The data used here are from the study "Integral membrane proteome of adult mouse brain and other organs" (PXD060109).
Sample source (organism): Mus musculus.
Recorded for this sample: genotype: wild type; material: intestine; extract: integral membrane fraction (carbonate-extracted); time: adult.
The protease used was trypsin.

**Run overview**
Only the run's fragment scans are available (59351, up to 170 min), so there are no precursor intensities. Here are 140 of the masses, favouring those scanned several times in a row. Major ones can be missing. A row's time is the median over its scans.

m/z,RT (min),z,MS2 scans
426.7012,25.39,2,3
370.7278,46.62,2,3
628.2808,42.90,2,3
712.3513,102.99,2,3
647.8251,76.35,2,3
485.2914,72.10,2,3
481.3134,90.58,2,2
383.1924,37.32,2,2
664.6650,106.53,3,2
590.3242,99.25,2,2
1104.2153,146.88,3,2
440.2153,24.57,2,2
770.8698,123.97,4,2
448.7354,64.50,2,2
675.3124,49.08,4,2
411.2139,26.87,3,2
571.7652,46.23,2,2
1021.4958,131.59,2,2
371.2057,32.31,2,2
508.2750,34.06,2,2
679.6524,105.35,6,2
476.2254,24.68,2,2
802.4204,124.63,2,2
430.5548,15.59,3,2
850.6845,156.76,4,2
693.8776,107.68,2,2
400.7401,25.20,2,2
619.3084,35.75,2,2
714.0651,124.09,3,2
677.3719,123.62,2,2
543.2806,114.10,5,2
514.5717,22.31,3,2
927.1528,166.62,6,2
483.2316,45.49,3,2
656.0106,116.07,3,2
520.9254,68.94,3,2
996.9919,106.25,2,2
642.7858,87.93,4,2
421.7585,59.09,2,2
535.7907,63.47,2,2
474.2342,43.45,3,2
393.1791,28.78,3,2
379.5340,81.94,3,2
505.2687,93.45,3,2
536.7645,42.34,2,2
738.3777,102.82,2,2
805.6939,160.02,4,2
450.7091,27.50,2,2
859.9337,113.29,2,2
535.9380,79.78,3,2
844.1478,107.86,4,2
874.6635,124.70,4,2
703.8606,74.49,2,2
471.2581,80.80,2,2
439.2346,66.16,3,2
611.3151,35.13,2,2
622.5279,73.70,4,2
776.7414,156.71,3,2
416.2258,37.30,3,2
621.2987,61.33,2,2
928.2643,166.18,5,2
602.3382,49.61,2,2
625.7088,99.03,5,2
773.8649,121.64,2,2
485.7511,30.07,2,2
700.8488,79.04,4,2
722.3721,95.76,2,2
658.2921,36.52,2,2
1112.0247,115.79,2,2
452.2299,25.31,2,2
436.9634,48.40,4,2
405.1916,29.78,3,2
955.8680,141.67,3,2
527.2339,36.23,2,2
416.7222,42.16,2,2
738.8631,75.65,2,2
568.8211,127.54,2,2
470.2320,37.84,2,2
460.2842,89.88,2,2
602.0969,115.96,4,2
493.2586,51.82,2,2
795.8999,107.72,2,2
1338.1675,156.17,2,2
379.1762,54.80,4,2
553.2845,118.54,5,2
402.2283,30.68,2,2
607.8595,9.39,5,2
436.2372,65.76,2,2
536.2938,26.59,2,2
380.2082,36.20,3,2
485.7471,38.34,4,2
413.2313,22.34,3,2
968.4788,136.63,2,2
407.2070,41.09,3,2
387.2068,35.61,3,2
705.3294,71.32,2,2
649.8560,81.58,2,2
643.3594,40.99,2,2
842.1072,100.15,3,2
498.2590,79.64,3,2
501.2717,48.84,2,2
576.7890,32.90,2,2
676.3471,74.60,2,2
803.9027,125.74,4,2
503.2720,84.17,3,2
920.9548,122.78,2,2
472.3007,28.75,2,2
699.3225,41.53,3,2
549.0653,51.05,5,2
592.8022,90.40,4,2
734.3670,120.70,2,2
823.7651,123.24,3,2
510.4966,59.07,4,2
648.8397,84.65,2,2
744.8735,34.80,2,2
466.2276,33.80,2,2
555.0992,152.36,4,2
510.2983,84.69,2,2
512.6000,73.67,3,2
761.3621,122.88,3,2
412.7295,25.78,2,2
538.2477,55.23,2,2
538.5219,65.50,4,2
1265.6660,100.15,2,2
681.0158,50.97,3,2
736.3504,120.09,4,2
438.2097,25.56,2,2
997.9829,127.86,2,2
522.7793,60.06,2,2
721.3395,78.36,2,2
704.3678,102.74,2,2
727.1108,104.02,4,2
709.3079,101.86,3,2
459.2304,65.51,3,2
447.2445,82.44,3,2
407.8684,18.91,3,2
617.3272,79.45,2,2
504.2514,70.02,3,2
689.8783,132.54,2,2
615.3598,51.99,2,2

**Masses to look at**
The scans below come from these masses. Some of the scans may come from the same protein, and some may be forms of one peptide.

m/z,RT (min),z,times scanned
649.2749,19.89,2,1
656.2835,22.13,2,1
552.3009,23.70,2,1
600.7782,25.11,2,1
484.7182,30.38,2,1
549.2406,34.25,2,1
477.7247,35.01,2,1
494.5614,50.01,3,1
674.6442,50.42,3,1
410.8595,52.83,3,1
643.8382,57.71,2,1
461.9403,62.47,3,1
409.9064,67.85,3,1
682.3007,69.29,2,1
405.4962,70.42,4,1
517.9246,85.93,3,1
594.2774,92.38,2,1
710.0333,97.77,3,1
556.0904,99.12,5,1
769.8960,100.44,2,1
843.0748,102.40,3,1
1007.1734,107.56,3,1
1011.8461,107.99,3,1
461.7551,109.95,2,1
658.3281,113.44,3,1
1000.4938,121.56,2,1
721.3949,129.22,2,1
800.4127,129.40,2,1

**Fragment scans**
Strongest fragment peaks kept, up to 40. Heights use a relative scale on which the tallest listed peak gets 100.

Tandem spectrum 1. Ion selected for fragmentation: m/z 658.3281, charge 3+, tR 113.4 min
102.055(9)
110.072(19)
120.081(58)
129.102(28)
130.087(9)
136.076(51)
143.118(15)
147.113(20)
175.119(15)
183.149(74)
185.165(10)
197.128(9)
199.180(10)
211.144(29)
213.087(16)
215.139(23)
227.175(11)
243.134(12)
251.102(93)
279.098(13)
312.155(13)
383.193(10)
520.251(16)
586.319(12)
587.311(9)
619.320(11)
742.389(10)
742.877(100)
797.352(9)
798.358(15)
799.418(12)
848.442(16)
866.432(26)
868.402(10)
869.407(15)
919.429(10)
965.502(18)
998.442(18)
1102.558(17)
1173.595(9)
Assignments: [(147.113, "y1"), (383.193, "y7^2"), (866.432, "y8"), (965.502, "y9"), (1102.558, "y10"), (1173.595, "y11"), (742.877, "y14^2"), (799.418, "y15^2"), (279.098, "b2"), (129.102, "y1-18"), (130.087, "y1-17"), (251.102, "a2"), (183.149, "internal-PL-28"), (211.144, "internal-PL"), (213.087, "internal-PD"), (312.155, "internal-PDV"), (520.251, "internal-PDVAH"), (619.320, "internal-PDVAHV"), (110.072, "H immonium"), (136.076, "Y immonium")]
Putative peptide: DYPLPDVAHVTMLSASQ[Deamidated]K
Probability correct: 90%
From: Cytochrome c oxidase subunit 4 isoform 1, mitochondrial (Cox4i1, P19783)

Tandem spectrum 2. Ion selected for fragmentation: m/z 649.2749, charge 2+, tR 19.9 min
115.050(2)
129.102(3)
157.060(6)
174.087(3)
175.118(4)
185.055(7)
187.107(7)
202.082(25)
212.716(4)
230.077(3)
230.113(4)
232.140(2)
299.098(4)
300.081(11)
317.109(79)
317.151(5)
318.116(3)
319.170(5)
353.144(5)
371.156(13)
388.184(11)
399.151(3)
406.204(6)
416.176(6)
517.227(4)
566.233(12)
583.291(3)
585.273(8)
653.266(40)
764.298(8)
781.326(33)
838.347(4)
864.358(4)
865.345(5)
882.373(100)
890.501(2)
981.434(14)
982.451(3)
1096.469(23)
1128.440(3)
Assignments: [(175.118, "y1"), (232.140, "y2"), (319.170, "y3"), (406.204, "y4"), (566.233, "y5"), (653.266, "y6"), (781.326, "y7"), (882.373, "y8"), (981.434, "y9"), (1096.469, "y10"), (202.082, "b2"), (317.109, "b3"), (416.176, "b4"), (517.227, "b5"), (764.298, "y7-17"), (864.358, "y8-18"), (865.345, "y8-17"), (185.055, "b2-17"), (299.098, "b3-18"), (300.081, "b3-17"), (399.151, "b4-17"), (174.087, "a2"), (388.184, "a4"), (230.077, "internal-ND"), (230.113, "internal-TQ")]
Putative peptide: SNDVTQSC[Carbamidomethyl]SSGR
Probability correct: 99%
From: Endosome/lysosome-associated apoptosis and autophagy regulator 1 (Elapor1, A2AFS3)

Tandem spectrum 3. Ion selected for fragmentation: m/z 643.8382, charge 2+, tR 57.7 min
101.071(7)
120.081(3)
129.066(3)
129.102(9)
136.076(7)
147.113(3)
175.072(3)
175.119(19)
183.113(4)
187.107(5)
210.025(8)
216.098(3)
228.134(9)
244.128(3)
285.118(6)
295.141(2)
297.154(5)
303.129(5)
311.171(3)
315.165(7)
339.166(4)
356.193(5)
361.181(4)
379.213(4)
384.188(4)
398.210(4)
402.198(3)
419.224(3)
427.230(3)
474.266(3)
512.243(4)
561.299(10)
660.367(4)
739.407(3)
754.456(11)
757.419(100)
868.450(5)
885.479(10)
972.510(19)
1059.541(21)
Assignments: [(175.119, "y1"), (361.181, "y3"), (474.266, "y4"), (561.299, "y5"), (660.367, "y6"), (757.419, "y7"), (379.213, "y7^2"), (885.479, "y8"), (972.510, "y9"), (1059.541, "y10"), (129.066, "b2"), (228.134, "b3"), (315.165, "b4"), (402.198, "b5"), (739.407, "y7-18"), (868.450, "y8-17"), (297.154, "b4-18"), (384.188, "b5-18"), (512.243, "b6-18"), (101.071, "a2"), (175.072, "internal-SS"), (187.107, "internal-VS"), (216.098, "internal-SQ"), (244.128, "internal-GVS"), (285.118, "internal-SSQ-18"), (303.129, "internal-SSQ")]
Putative peptide: AGVSSQPVSLADR
Probability correct: 99%
From: Endosome/lysosome-associated apoptosis and autophagy regulator 1 (Elapor1, A2AFS3)

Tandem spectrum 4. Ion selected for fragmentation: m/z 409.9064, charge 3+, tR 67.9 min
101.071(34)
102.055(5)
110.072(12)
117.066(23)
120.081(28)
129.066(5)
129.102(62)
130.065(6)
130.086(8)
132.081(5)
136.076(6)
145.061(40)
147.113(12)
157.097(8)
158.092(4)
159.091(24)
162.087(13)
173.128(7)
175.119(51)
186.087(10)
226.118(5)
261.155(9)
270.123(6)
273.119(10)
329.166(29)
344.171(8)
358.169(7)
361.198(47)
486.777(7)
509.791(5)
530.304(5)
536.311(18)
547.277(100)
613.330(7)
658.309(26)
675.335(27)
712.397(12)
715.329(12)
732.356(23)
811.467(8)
Assignments: [(147.113, "y1"), (261.155, "y2"), (486.777, "y8^2"), (536.311, "y9^2"), (157.097, "b2"), (130.086, "y1-17"), (129.102, "a2"), (102.055, "E immonium")]
Putative peptide: GVVDRLEVVNK
Probability correct: 90%
From: Mitochondrial inner membrane m-AAA protease component AFG3L2 (Afg3l2, Q8JZQ2)

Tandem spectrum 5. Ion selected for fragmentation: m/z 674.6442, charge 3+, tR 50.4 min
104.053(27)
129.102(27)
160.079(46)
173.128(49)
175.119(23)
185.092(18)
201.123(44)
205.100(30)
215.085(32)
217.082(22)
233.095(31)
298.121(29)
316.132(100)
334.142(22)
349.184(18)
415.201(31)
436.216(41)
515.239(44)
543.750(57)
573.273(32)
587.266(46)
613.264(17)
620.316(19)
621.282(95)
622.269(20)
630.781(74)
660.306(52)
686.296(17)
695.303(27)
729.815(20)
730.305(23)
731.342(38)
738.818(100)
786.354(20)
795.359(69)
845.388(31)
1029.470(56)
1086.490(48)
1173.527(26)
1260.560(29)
Assignments: [(175.119, "y1"), (349.184, "y3"), (436.216, "y4"), (573.273, "y5"), (660.306, "y6"), (731.342, "y7"), (845.388, "y8"), (1029.470, "y10"), (515.239, "y10^2"), (1086.490, "y11"), (543.750, "y11^2"), (1173.527, "y12"), (587.266, "y12^2"), (1260.560, "y13"), (630.781, "y13^2"), (695.303, "y14^2"), (738.818, "y15^2"), (795.359, "y16^2"), (233.095, "b2"), (334.142, "b3"), (622.269, "y13-17^2"), (686.296, "y14-18^2"), (729.815, "y15-18^2"), (730.305, "y15-17^2"), (786.354, "y16-18^2"), (215.085, "b2-18"), (316.132, "b3-18"), (415.201, "b4-18"), (205.100, "a2"), (173.128, "internal-TV-28"), (185.092, "internal-PS"), (201.123, "internal-TV"), (217.082, "internal-SE"), (104.053, "M immonium")]
Putative peptide: MTTVLSESSGPSNASHSSSR
Probability correct: 99%
From: Phospholipid transfer protein C2CD2L (C2cd2l, Q80X80)

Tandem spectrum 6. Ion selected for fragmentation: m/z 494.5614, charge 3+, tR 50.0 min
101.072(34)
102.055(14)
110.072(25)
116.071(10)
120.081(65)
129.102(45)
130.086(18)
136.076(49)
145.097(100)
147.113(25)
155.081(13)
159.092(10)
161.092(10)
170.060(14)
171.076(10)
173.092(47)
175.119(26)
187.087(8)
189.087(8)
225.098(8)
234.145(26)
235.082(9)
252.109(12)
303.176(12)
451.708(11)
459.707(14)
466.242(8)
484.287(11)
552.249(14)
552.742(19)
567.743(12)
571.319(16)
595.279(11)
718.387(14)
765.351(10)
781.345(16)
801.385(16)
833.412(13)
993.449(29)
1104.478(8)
Assignments: [(147.113, "y1"), (234.145, "y2"), (484.287, "y4"), (571.319, "y5"), (718.387, "y6"), (833.412, "y7"), (993.449, "y8"), (173.092, "b2"), (129.102, "y1-18"), (130.086, "y1-17"), (1104.478, "y9-17"), (552.249, "y9-18^2"), (552.742, "y9-17^2"), (155.081, "b2-18"), (145.097, "a2"), (161.092, "internal-ST-28"), (171.076, "internal-ST-18"), (189.087, "internal-ST"), (225.098, "internal-SH"), (101.072, "Q immonium"), (110.072, "H immonium"), (120.081, "F immonium")]
Putative peptide: TASTQC[Carbamidomethyl]DFSHLSK
Probability correct: 99%
From: Interleukin-10 receptor subunit beta (Il10rb, Q61190)

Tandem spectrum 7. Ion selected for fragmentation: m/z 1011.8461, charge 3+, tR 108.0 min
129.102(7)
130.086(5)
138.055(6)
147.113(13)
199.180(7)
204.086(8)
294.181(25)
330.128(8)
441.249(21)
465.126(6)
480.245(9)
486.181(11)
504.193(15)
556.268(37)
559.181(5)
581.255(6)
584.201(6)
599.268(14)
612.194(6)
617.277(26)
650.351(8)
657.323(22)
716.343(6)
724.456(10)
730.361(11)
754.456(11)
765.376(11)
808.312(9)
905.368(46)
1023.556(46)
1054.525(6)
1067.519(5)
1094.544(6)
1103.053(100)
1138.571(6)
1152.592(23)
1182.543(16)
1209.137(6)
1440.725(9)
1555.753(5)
Assignments: [(754.456, "y7"), (1023.556, "y10"), (1440.725, "y13"), (1555.753, "y14"), (1103.053, "y21^2"), (1152.592, "y22^2"), (1209.137, "y23^2"), (504.193, "b5"), (617.277, "b6"), (730.361, "b7"), (1138.571, "b11"), (1094.544, "y21-17^2"), (486.181, "b5-18"), (599.268, "b6-18"), (294.181, "internal-VPP"), (330.128, "internal-EEA"), (480.245, "internal-PPDAV")]
Putative peptide: SSEEALIVPPDAVAVDC[Carbamidomethyl]K[Methyl]DPGDVVPVGQR
Probability correct: 20%
Next best: SSEEALIVPPDAVAVDC[Carbamidomethyl]KD[Methyl]PGDVVPVGQR (confidence 15%)
The doubt is over which residue is modified.
From: Integral membrane protein 2B (Itm2b, O89051), if the peptide is right

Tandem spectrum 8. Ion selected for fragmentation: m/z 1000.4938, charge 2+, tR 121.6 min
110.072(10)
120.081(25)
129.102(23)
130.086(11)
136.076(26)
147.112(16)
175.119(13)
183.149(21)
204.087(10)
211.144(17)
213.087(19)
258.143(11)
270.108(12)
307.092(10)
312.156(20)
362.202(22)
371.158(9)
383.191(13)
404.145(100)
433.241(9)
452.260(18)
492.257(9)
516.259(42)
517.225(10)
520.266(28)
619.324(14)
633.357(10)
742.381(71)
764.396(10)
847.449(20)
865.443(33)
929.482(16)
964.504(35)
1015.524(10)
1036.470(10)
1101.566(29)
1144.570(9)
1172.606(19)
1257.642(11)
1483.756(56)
Assignments: [(147.112, "y1"), (362.202, "y3"), (433.241, "y4"), (520.266, "y5"), (633.357, "y6"), (764.396, "y7"), (865.443, "y8"), (964.504, "y9"), (1101.566, "y10"), (1172.606, "y11"), (1483.756, "y14"), (742.381, "y14^2"), (847.449, "y16^2"), (307.092, "b2"), (404.145, "b3"), (517.225, "b4"), (1036.470, "b9"), (129.102, "y1-18"), (130.086, "y1-17"), (258.143, "y2-17"), (183.149, "internal-PL-28"), (211.144, "internal-PL"), (213.087, "internal-PD"), (312.156, "internal-PDV"), (383.191, "internal-PDVA"), (110.072, "H immonium"), (136.076, "Y immonium")]
Putative peptide: [Formyl]-DYPLPDVAHVTMLSASQK
Probability correct: 85%
From: Cytochrome c oxidase subunit 4 isoform 1, mitochondrial (Cox4i1, P19783)

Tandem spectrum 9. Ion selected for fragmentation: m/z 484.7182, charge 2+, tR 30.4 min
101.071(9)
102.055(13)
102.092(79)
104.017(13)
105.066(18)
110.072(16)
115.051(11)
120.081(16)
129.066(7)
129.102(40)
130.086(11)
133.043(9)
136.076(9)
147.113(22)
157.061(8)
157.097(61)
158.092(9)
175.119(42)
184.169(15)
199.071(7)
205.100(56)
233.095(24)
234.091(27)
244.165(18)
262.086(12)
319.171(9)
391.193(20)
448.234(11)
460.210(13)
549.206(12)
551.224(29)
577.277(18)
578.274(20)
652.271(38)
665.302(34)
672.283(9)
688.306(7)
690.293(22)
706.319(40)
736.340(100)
Assignments: [(175.119, "y1"), (319.171, "y3"), (578.274, "y5"), (665.302, "y6"), (736.340, "y7"), (233.095, "b2"), (158.092, "y1-17"), (205.100, "a2"), (133.043, "C(cam) immonium")]
Putative peptide: TMASC[Carbamidomethyl]VGSR
Probability correct: 99%
From: Phosphatidylserine synthase (mKIAA0024, Q6A0E5)
Looks chimeric with: TDKDTEITC[Carbamidomethyl]SER/3 at m/z 485.55, with y3 391.193, y4 551.224, y5 652.271, b6 690.293

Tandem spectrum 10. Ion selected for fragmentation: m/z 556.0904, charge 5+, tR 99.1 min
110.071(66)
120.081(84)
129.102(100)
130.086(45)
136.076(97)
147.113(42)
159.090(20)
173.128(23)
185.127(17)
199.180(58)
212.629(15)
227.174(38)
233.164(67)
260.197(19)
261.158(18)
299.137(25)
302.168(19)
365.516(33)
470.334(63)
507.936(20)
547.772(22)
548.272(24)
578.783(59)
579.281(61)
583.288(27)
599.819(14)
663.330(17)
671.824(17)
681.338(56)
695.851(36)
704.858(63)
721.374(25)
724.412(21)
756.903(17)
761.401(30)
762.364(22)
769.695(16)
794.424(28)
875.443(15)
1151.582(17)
Assignments: [(147.113, "y1"), (260.197, "y2"), (470.334, "y4"), (599.819, "y10^2"), (721.374, "y12^2"), (756.903, "y13^2"), (547.772, "b10^2"), (365.516, "b10^3"), (583.288, "b11^2"), (769.695, "b21^3"), (129.102, "y1-18"), (130.086, "y1-17"), (110.071, "H immonium"), (136.076, "Y immonium"), (159.090, "W immonium"), (548.272, "b10^2+i")]
Putative peptide: KTVAYHEAGHAVAGWYLEHADPLLK
Probability correct: 90%
From: Mitochondrial inner membrane m-AAA protease component AFG3L2 (Afg3l2, Q8JZQ2)

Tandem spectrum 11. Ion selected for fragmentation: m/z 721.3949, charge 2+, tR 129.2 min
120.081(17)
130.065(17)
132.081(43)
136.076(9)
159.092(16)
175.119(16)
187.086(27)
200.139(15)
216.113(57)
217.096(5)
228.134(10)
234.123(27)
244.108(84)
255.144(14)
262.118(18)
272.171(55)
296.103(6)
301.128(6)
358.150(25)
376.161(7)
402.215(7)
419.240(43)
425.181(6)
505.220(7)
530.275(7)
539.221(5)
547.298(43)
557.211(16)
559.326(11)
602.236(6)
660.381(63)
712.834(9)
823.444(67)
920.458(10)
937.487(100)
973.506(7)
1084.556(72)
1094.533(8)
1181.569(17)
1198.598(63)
Assignments: [(559.326, "y5"), (973.506, "y8"), (228.134, "b2"), (1084.556, "y9-17"), (200.139, "a2"), (120.081, "F immonium"), (159.092, "W immonium")]
Putative peptide: NILQWEVPAFPK
Probability correct: 65%
From: Interleukin-10 receptor subunit beta (Il10rb, Q61190), if the peptide is right
Looks chimeric with: GWNFNYLQFPR/2 at m/z 721.35, with y1 175.119, b2 244.108, y2 272.171, b3 358.150, y3 419.240, b4 505.220, y4 547.298, y5 660.381, y6 823.444, y7 937.487, y9 1198.598

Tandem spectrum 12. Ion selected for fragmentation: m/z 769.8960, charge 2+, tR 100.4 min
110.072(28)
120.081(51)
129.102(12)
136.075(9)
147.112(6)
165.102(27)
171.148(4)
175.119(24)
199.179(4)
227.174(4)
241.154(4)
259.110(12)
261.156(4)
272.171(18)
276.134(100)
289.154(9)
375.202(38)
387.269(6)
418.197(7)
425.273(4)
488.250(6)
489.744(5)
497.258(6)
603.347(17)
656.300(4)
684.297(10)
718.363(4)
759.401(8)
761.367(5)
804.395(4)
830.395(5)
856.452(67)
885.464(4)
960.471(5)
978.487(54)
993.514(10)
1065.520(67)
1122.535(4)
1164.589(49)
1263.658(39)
Assignments: [(175.119, "y1"), (387.269, "y3"), (603.347, "y5"), (978.487, "y8"), (489.744, "y8^2"), (1065.520, "y9"), (1164.589, "y10"), (1263.658, "y11"), (276.134, "b2"), (375.202, "b3"), (960.471, "y8-18"), (259.110, "b2-17"), (804.395, "b7-17"), (120.081, "F immonium"), (136.075, "Y immonium")]
Putative peptide: FQVVSPYDSEVLR
Probability correct: 99%
From: Interleukin-10 receptor subunit beta (Il10rb, Q61190)

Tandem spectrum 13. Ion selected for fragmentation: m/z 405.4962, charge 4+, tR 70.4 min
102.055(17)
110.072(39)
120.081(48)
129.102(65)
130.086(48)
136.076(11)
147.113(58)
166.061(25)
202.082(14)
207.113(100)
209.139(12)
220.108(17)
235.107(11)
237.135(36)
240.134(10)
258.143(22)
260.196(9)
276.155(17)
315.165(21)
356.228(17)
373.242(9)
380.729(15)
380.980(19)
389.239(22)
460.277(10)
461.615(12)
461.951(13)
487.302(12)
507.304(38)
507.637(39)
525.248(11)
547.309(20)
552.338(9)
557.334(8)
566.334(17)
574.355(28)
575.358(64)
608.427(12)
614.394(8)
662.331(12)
Assignments: [(147.113, "y1"), (276.155, "y2"), (389.239, "y3"), (460.277, "y4"), (547.309, "y5"), (662.331, "y6"), (557.334, "y10^2"), (461.615, "y12^3"), (507.304, "y13^3"), (380.729, "y13^4"), (237.135, "b2"), (129.102, "y1-18"), (130.086, "y1-17"), (258.143, "y2-18"), (209.139, "a2"), (102.055, "E immonium"), (110.072, "H immonium"), (380.980, "y13^4+i"), (461.951, "y12^3+i"), (507.637, "y13^3+i")]
Putative peptide: VHLRPLKLDSALEK
Probability correct: 99%
From: Mitochondrial inner membrane m-AAA protease component AFG3L2 (Afg3l2, Q8JZQ2)

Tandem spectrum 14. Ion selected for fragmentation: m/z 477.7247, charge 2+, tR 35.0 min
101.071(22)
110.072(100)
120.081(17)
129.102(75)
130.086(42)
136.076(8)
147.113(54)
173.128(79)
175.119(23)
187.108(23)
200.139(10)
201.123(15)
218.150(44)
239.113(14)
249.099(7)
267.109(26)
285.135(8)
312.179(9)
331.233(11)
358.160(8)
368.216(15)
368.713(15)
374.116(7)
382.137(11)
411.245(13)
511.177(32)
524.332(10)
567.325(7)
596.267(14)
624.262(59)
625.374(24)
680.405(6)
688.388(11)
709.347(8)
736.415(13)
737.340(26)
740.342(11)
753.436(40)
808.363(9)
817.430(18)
Assignments: none
Putative peptide: no peptide assigned
Seems to contain ions of: HEDELLAK/2 at m/z 477.75, with y1 147.113, y2 218.150, b2 267.109, y3 331.233, b3 382.137, b4 511.177, b5 624.262, y6 688.388, y7 817.430

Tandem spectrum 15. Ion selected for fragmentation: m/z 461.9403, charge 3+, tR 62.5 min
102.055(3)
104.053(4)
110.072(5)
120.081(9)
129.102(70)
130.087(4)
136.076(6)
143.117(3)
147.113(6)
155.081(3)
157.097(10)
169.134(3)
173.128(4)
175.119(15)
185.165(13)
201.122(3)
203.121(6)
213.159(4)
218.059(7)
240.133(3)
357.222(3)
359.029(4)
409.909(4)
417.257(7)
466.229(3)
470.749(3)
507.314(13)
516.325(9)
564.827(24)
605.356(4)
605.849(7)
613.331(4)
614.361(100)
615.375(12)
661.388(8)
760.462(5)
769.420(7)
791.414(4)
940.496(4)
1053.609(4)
Against scan 4, this peptide measures about 156.10 Da heavier. Recurring here: scan 4's b2. Shifted by that mass, divided by the ion's charge: that scan's y2 to 417.257 (y3 here), y8^2 to 564.827 (y9^2 here), y9^2 to 614.361 (y10^2 here).
Assignments: [(175.119, "y1"), (417.257, "y3"), (516.325, "y4"), (507.314, "y8^2"), (564.827, "y9^2"), (614.361, "y10^2"), (409.909, "y10^3"), (157.097, "b2"), (769.420, "b7"), (605.356, "b11^2"), (605.849, "y10-17^2"), (129.102, "a2"), (102.055, "E immonium")]
Putative peptide: GVVDRLEVVNKR
Probability correct: 99%
From: Mitochondrial inner membrane m-AAA protease component AFG3L2 (Afg3l2, Q8JZQ2)

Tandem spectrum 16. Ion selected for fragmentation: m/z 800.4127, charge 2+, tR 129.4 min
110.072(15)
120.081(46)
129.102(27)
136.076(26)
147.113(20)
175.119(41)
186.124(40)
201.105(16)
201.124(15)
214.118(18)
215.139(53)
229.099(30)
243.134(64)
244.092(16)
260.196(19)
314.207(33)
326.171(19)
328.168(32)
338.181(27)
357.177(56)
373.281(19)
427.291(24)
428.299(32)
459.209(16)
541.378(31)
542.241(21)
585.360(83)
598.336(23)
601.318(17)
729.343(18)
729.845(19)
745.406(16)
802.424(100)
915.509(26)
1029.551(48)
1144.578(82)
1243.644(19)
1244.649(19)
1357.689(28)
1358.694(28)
Assignments: [(175.119, "y1"), (338.181, "y2"), (598.336, "y4"), (745.406, "y5"), (802.424, "y6"), (915.509, "y7"), (1029.551, "y8"), (1144.578, "y9"), (1243.644, "y10"), (1357.689, "y11"), (243.134, "b2"), (357.177, "b3"), (215.139, "a2"), (186.124, "internal-NV-28"), (214.118, "internal-NV"), (244.092, "internal-EN"), (120.081, "F immonium"), (136.076, "Y immonium"), (1244.649, "y10+i"), (1358.694, "y11+i")]
Putative peptide: IENVDNLGFFIYR
Probability correct: 99%
From: Integral membrane protein 2B (Itm2b, O89051)

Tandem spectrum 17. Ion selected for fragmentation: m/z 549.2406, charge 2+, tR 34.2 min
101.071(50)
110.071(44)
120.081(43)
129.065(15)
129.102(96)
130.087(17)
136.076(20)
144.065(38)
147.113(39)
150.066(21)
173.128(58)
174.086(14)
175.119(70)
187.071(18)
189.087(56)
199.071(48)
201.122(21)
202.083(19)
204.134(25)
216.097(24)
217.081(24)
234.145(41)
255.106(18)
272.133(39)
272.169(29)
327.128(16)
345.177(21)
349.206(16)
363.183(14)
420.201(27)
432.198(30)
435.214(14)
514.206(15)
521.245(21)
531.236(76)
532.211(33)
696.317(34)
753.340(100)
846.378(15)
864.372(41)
Assignments: [(147.113, "y1"), (234.145, "y2"), (363.183, "y3"), (696.317, "y6"), (753.340, "y7"), (217.081, "b2"), (129.102, "y1-18"), (130.087, "y1-17"), (345.177, "y3-18"), (531.236, "y5-18"), (864.372, "y8-17"), (432.198, "y8-18^2"), (199.071, "b2-18"), (327.128, "b3-18"), (189.087, "a2"), (187.071, "internal-GE"), (101.071, "Q immonium"), (120.081, "F immonium")]
Putative peptide: DTQGFGEESK
Probability correct: 99%
From: Small integral membrane protein 7 (Smim7, Q5RKS2)

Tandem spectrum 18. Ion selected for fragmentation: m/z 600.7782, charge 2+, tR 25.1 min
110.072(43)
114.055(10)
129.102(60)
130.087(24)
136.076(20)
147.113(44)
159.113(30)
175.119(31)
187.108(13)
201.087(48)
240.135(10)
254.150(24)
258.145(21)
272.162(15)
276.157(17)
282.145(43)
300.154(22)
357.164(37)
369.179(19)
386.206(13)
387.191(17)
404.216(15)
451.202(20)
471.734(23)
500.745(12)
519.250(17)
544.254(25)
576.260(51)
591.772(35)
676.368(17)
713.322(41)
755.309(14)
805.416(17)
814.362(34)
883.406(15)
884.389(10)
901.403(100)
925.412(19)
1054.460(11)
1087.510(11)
Assignments: [(147.113, "y1"), (276.157, "y2"), (519.250, "y4"), (925.412, "b8"), (1054.460, "b9"), (129.102, "y1-18"), (130.087, "y1-17"), (258.145, "y2-18"), (591.772, "precursor-18^2"), (136.076, "Y immonium")]
Putative peptide: TSSSYRQDEK
Probability correct: 55%
From: Calcium-activated potassium channel subunit beta-2 (Kcnmb2, Q9CZM9), if the peptide is right

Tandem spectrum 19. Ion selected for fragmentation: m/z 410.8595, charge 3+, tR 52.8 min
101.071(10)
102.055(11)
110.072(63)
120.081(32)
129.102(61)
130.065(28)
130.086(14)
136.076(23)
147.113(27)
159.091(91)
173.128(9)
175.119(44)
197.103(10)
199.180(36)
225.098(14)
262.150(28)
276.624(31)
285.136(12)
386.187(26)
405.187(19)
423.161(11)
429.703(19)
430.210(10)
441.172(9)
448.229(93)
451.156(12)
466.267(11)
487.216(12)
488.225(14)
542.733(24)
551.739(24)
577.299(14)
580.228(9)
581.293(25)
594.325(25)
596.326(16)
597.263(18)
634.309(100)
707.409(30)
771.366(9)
Assignments: [(175.119, "y1"), (262.150, "y2"), (448.229, "y3"), (634.309, "y4"), (771.366, "y5"), (386.187, "y5^2"), (429.703, "y6^2"), (487.216, "y7^2"), (551.739, "y8^2"), (597.263, "b5"), (542.733, "y8-18^2"), (405.187, "precursor-17^3"), (197.103, "internal-SH-28"), (225.098, "internal-SH"), (102.055, "E immonium"), (110.072, "H immonium"), (159.091, "W immonium")]
Putative peptide: KEDSHWWSR
Probability correct: 99%
From: Mitochondrial inner membrane m-AAA protease component AFG3L2 (Afg3l2, Q8JZQ2)

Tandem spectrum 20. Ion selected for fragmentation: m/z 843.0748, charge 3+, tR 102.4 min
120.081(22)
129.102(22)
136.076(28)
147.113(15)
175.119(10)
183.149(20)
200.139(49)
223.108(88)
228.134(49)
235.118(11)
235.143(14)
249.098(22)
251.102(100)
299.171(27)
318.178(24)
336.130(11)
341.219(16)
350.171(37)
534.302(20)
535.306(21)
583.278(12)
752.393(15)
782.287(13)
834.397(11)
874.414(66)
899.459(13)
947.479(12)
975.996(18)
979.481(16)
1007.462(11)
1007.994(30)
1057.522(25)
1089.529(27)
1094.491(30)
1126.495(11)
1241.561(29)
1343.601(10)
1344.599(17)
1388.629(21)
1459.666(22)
Assignments: [(147.113, "y1"), (874.414, "y14^2"), (979.481, "y16^2"), (1007.994, "y17^2"), (1089.529, "y18^2"), (251.102, "b2"), (350.171, "b3"), (129.102, "y1-18"), (947.479, "y16-64^2"), (975.996, "y17-64^2"), (1057.522, "y18-64^2"), (223.108, "a2"), (235.118, "internal-PH"), (120.081, "F immonium"), (136.076, "Y immonium")]
Putative peptide: SYVYGPIPHTFDRDWVAM[Oxidation]QTK
Probability correct: 90%
From: Cytochrome c oxidase subunit 4 isoform 1, mitochondrial (Cox4i1, P19783)
Looks chimeric with: NIAFFSTNC[Carbamidomethyl]VEGTAR/2 at m/z 843.90, with y1 175.119, b2 228.134, b3 299.171, y9 1007.462, y10 1094.491, y11 1241.561, y12 1388.629, y13 1459.666

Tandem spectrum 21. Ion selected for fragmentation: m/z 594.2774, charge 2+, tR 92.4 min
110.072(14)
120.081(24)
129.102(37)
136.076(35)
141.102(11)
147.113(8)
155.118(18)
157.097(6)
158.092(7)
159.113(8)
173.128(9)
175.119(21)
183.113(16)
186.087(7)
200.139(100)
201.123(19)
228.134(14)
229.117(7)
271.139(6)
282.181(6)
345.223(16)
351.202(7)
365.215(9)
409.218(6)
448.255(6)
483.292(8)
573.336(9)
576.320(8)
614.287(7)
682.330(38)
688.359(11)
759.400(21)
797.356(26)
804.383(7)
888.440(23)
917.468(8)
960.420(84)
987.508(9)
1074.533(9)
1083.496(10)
Assignments: [(175.119, "y1"), (409.218, "y3"), (682.330, "y5"), (797.356, "y6"), (960.420, "y7"), (228.134, "b2"), (158.092, "y1-17"), (200.139, "a2"), (136.076, "Y immonium")]
Putative peptide: NIYDSWAYR
Probability correct: 99%
From: Interleukin-10 receptor subunit beta (Il10rb, Q61190)

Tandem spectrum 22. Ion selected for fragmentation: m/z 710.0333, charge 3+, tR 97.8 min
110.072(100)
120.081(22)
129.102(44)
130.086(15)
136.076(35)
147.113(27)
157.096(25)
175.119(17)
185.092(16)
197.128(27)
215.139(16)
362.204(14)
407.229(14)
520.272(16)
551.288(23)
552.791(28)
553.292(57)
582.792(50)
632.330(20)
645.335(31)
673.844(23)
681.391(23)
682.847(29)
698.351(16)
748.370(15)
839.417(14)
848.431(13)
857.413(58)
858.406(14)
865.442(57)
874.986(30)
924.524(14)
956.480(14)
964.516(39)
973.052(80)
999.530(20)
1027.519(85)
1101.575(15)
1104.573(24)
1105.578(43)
Compared with scan 8, the neutral mass is about 128.11 Da heavier. Recurring here: that scan's y1, y3, y5, y8, y9 and y10. Shifted by that mass: that scan's b4 to 645.335 (b5 here).
Assignments: [(147.113, "y1"), (362.204, "y3"), (520.272, "y5"), (865.442, "y8"), (964.516, "y9"), (1101.575, "y10"), (551.288, "y10^2"), (645.335, "b5"), (857.413, "b7"), (956.480, "b8"), (1027.519, "b9"), (582.792, "b10^2"), (632.330, "b11^2"), (682.847, "b12^2"), (748.370, "b13^2"), (848.431, "b15^2"), (129.102, "y1-18"), (130.086, "y1-17"), (673.844, "b12-18^2"), (999.530, "a9"), (110.072, "H immonium"), (136.076, "Y immonium")]
Putative peptide: RDYPLPDVAHVTMLSASQK
Probability correct: 99%
From: Cytochrome c oxidase subunit 4 isoform 1, mitochondrial (Cox4i1, P19783)

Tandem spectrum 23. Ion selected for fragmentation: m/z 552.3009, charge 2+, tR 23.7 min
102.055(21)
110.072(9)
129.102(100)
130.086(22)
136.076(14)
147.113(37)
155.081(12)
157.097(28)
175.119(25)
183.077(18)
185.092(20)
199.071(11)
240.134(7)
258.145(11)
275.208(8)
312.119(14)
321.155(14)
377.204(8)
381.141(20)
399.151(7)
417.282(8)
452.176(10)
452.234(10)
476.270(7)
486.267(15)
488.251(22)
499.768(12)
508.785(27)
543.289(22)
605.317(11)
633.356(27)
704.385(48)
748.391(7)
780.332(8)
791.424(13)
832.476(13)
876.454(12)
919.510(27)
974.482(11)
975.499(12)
Assignments: [(147.113, "y1"), (377.204, "y3"), (476.270, "y4"), (605.317, "y5"), (704.385, "y6"), (832.476, "y7"), (919.510, "y8"), (508.785, "y9^2"), (185.092, "b2"), (129.102, "y1-18"), (130.086, "y1-17"), (258.145, "y2-18"), (157.097, "a2"), (543.289, "precursor-18^2"), (102.055, "E immonium")]
Putative peptide: SPSKVEVTEK
Probability correct: 99%
From: Phospholipid transfer protein C2CD2L (C2cd2l, Q80X80)

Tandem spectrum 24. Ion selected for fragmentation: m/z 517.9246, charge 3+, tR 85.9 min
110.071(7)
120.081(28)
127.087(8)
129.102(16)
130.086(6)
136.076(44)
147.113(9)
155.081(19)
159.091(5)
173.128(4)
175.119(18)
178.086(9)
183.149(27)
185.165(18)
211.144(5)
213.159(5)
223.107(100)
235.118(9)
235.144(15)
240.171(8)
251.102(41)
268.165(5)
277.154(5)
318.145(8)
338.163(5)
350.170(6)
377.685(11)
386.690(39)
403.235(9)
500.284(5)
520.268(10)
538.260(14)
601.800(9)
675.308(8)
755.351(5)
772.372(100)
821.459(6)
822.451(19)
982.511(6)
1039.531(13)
Relative to scan 20, the neutral mass is about 975.45 Da lighter. Shared peaks include that scan's b2 and b3. Shifted by that mass, divided by the ion's charge: that scan's y14^2 to 386.690 (y6^2 here), y17^2 to 520.268 (y9^2 here), y18^2 to 601.800 (y10^2 here).
Assignments: [(175.119, "y1"), (538.260, "y4"), (338.163, "y5^2"), (772.372, "y6"), (386.690, "y6^2"), (982.511, "y8"), (1039.531, "y9"), (520.268, "y9^2"), (601.800, "y10^2"), (251.102, "b2"), (350.170, "b3"), (755.351, "y6-17"), (377.685, "y6-18^2"), (223.107, "a2"), (127.087, "internal-GP-28"), (155.081, "internal-GP"), (183.149, "internal-PI-28"), (211.144, "internal-PI"), (235.118, "internal-PH"), (268.165, "internal-GPI"), (318.145, "internal-YGP"), (110.071, "H immonium"), (120.081, "F immonium"), (136.076, "Y immonium")]
Putative peptide: SYVYGPIPHTFDR
Probability correct: 99%
From: Cytochrome c oxidase subunit 4 isoform 1, mitochondrial (Cox4i1, P19783)

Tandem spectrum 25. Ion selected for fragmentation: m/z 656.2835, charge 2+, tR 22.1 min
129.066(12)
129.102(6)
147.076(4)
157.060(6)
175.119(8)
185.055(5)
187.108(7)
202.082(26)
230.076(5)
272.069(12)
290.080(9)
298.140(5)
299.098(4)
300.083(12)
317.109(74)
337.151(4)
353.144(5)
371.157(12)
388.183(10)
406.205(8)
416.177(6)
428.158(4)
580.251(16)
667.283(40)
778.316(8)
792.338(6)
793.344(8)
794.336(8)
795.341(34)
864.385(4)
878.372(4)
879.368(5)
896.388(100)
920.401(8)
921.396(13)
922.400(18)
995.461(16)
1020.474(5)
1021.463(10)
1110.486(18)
Against scan 2, this peptide measures about 14.02 Da heavier. Recurring here: scan 2's b2, b3, b4, y1 and y4. Shifted by that mass: scan 2's y5 to 580.251, y6 to 667.283, y7 to 795.341, y8 to 896.388, y9 to 995.461.
Assignments: [(175.119, "y1"), (406.205, "y4"), (580.251, "y5"), (667.283, "y6"), (795.341, "y7"), (896.388, "y8"), (995.461, "y9"), (1110.486, "y10"), (202.082, "b2"), (317.109, "b3"), (416.177, "b4"), (778.316, "y7-17"), (878.372, "y8-18"), (879.368, "y8-17"), (185.055, "b2-17"), (299.098, "b3-18"), (300.083, "b3-17"), (388.183, "a4"), (230.076, "internal-ND")]
Putative peptide: SNDVTQSC[Propionamide]SSGR
Probability correct: 90%
From: Endosome/lysosome-associated apoptosis and autophagy regulator 1 (Elapor1, A2AFS3)

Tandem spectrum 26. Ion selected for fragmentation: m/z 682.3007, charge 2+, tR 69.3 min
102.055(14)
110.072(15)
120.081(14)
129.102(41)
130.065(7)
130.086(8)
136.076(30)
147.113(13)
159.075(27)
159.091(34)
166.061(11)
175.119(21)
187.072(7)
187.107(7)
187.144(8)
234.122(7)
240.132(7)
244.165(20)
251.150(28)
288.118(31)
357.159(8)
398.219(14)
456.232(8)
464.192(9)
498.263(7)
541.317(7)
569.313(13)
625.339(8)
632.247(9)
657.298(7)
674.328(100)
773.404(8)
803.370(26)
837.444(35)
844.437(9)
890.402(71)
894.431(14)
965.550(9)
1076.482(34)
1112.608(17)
Assignments: [(175.119, "y1"), (464.192, "y3"), (674.328, "y5"), (803.370, "y6"), (890.402, "y7"), (1076.482, "y8"), (159.075, "b2"), (288.118, "b3"), (657.298, "y5-17"), (187.072, "internal-GE"), (102.055, "E immonium"), (159.091, "W immonium")]
Putative peptide: TGEWSEPIC[Carbamidomethyl]ER
Probability correct: 99%
From: Interleukin-10 receptor subunit beta (Il10rb, Q61190)

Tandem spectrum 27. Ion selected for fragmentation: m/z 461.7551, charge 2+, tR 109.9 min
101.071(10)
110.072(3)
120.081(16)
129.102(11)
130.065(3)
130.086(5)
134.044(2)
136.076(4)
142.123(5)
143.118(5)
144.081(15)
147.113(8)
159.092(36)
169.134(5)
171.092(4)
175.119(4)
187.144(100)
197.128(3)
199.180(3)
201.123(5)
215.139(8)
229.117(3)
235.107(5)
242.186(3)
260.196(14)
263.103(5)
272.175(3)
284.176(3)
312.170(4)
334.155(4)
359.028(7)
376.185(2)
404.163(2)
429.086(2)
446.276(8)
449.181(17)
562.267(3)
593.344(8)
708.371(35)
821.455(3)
Assignments: [(147.113, "y1"), (260.196, "y2"), (446.276, "y3"), (593.344, "y4"), (708.371, "y5"), (821.455, "y6"), (215.139, "b2"), (129.102, "y1-18"), (130.086, "y1-17"), (242.186, "y2-18"), (197.128, "b2-18"), (187.144, "a2"), (201.123, "internal-ID-28"), (229.117, "internal-ID"), (235.107, "internal-DF-28"), (263.103, "internal-DF"), (334.155, "internal-FW"), (376.185, "internal-IDF"), (449.181, "internal-DFW"), (562.267, "internal-IDFW"), (120.081, "F immonium"), (159.092, "W immonium")]
Putative peptide: TIDFWLK
Probability correct: 99%
From: Endosome/lysosome-associated apoptosis and autophagy regulator 1 (Elapor1, A2AFS3)

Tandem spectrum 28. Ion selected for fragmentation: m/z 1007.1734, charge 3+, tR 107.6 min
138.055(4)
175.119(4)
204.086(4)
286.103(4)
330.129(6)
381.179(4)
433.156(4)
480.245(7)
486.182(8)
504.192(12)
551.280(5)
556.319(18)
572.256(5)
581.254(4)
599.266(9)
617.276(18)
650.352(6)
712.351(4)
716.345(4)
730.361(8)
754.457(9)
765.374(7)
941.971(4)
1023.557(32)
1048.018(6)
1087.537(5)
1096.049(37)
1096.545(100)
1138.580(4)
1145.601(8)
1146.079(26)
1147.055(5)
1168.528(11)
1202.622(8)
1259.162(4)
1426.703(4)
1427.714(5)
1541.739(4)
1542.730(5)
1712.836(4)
Assignments: [(175.119, "y1"), (556.319, "y5"), (754.457, "y7"), (1023.557, "y10"), (1426.703, "y13"), (1541.739, "y14"), (1096.049, "y21^2"), (433.156, "b4"), (504.192, "b5"), (617.276, "b6"), (730.361, "b7"), (1087.537, "y21-17^2"), (286.103, "b3-18"), (486.182, "b5-18"), (599.266, "b6-18"), (712.351, "b7-18"), (330.129, "internal-EEA"), (381.179, "internal-PPDA"), (480.245, "internal-PPDAV"), (551.280, "internal-PPDAVA"), (1427.714, "y13+i"), (1542.730, "y14+i")]
Putative peptide: SSEEALIVPPDAVAVDC[Carbamidomethyl]KDPGDVVPVGQR
Probability correct: 90%
From: Integral membrane protein 2B (Itm2b, O89051)

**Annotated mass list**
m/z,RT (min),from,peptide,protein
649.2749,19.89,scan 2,SNDVTQSC[Carbamidomethyl]SSGR,Elapor1
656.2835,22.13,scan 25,SNDVTQSC[Propionamide]SSGR,Elapor1
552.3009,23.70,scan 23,SPSKVEVTEK,C2cd2l
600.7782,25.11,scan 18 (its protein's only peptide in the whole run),TSSSYRQDEK (uncertain),"Kcnmb2, if the peptide is right (rests on one peptide)"
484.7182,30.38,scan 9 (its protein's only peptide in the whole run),TMASC[Carbamidomethyl]VGSR,Phosphatidylserine synthase (Q6A0E5) (rests on one peptide)
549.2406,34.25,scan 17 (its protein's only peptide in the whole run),DTQGFGEESK,Smim7 (rests on one peptide)
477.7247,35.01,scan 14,unassigned,-
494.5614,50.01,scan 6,TASTQC[Carbamidomethyl]DFSHLSK,Il10rb
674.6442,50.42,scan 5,MTTVLSESSGPSNASHSSSR,C2cd2l
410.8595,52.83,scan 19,KEDSHWWSR,Afg3l2
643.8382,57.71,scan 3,AGVSSQPVSLADR,Elapor1
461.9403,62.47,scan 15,GVVDRLEVVNKR,Afg3l2
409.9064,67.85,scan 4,GVVDRLEVVNK,Afg3l2
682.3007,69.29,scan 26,TGEWSEPIC[Carbamidomethyl]ER,Il10rb
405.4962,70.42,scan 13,VHLRPLKLDSALEK,Afg3l2
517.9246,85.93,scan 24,SYVYGPIPHTFDR,Cox4i1
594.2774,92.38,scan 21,NIYDSWAYR,Il10rb
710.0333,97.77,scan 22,RDYPLPDVAHVTMLSASQK,Cox4i1
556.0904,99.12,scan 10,KTVAYHEAGHAVAGWYLEHADPLLK,Afg3l2
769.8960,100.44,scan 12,FQVVSPYDSEVLR,Il10rb
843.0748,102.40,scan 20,SYVYGPIPHTFDRDWVAM[Oxidation]QTK,Cox4i1
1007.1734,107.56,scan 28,SSEEALIVPPDAVAVDC[Carbamidomethyl]KDPGDVVPVGQR,Itm2b
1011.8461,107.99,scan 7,SSEEALIVPPDAVAVDC[Carbamidomethyl]K[Methyl]DPGDVVPVGQR (only a guess),"Itm2b, if the peptide is right"
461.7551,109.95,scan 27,TIDFWLK,Elapor1
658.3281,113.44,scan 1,DYPLPDVAHVTMLSASQ[Deamidated]K,Cox4i1
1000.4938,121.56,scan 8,[Formyl]-DYPLPDVAHVTMLSASQK,Cox4i1
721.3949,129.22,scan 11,NILQWEVPAFPK (uncertain),"Il10rb, if the peptide is right"
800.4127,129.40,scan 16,IENVDNLGFFIYR,Itm2b

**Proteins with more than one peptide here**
- Scans 1, 8, 20, 22 and 24: 4 peptides of Cytochrome c oxidase subunit 4 isoform 1, mitochondrial (Cox4i1, P19783). These scans cover residues 42-60 and 123-143 of its 169 residues.
- Scans 2, 3, 25 and 27: 3 peptides of Endosome/lysosome-associated apoptosis and autophagy regulator 1 (Elapor1, A2AFS3). These scans cover residues 749-761, 797-808 and 900-906 of its 1009 residues.
- Scans 4, 10, 13, 15 and 19: 5 peptides of Mitochondrial inner membrane m-AAA protease component AFG3L2 (Afg3l2, Q8JZQ2). These scans cover residues 121-129, 182-193, 488-501 and 568-592 of its 802 residues.
- Scans 5 and 23: 2 peptides of Phospholipid transfer protein C2CD2L (C2cd2l, Q80X80). These scans cover residues 468-497 of its 706 residues.
- Scans 6, 12, 21 and 26: 4 peptides of Interleukin-10 receptor subunit beta (Il10rb, Q61190). These scans cover residues 69-81, 147-155, 167-179 and 201-211 of its 349 residues. Scan 11 may belong here too.
- Scans 16 and 28: 2 peptides of Integral membrane protein 2B (Itm2b, O89051). These scans cover residues 22-50 and 209-221 of its 266 residues. Scan 7 may belong here too.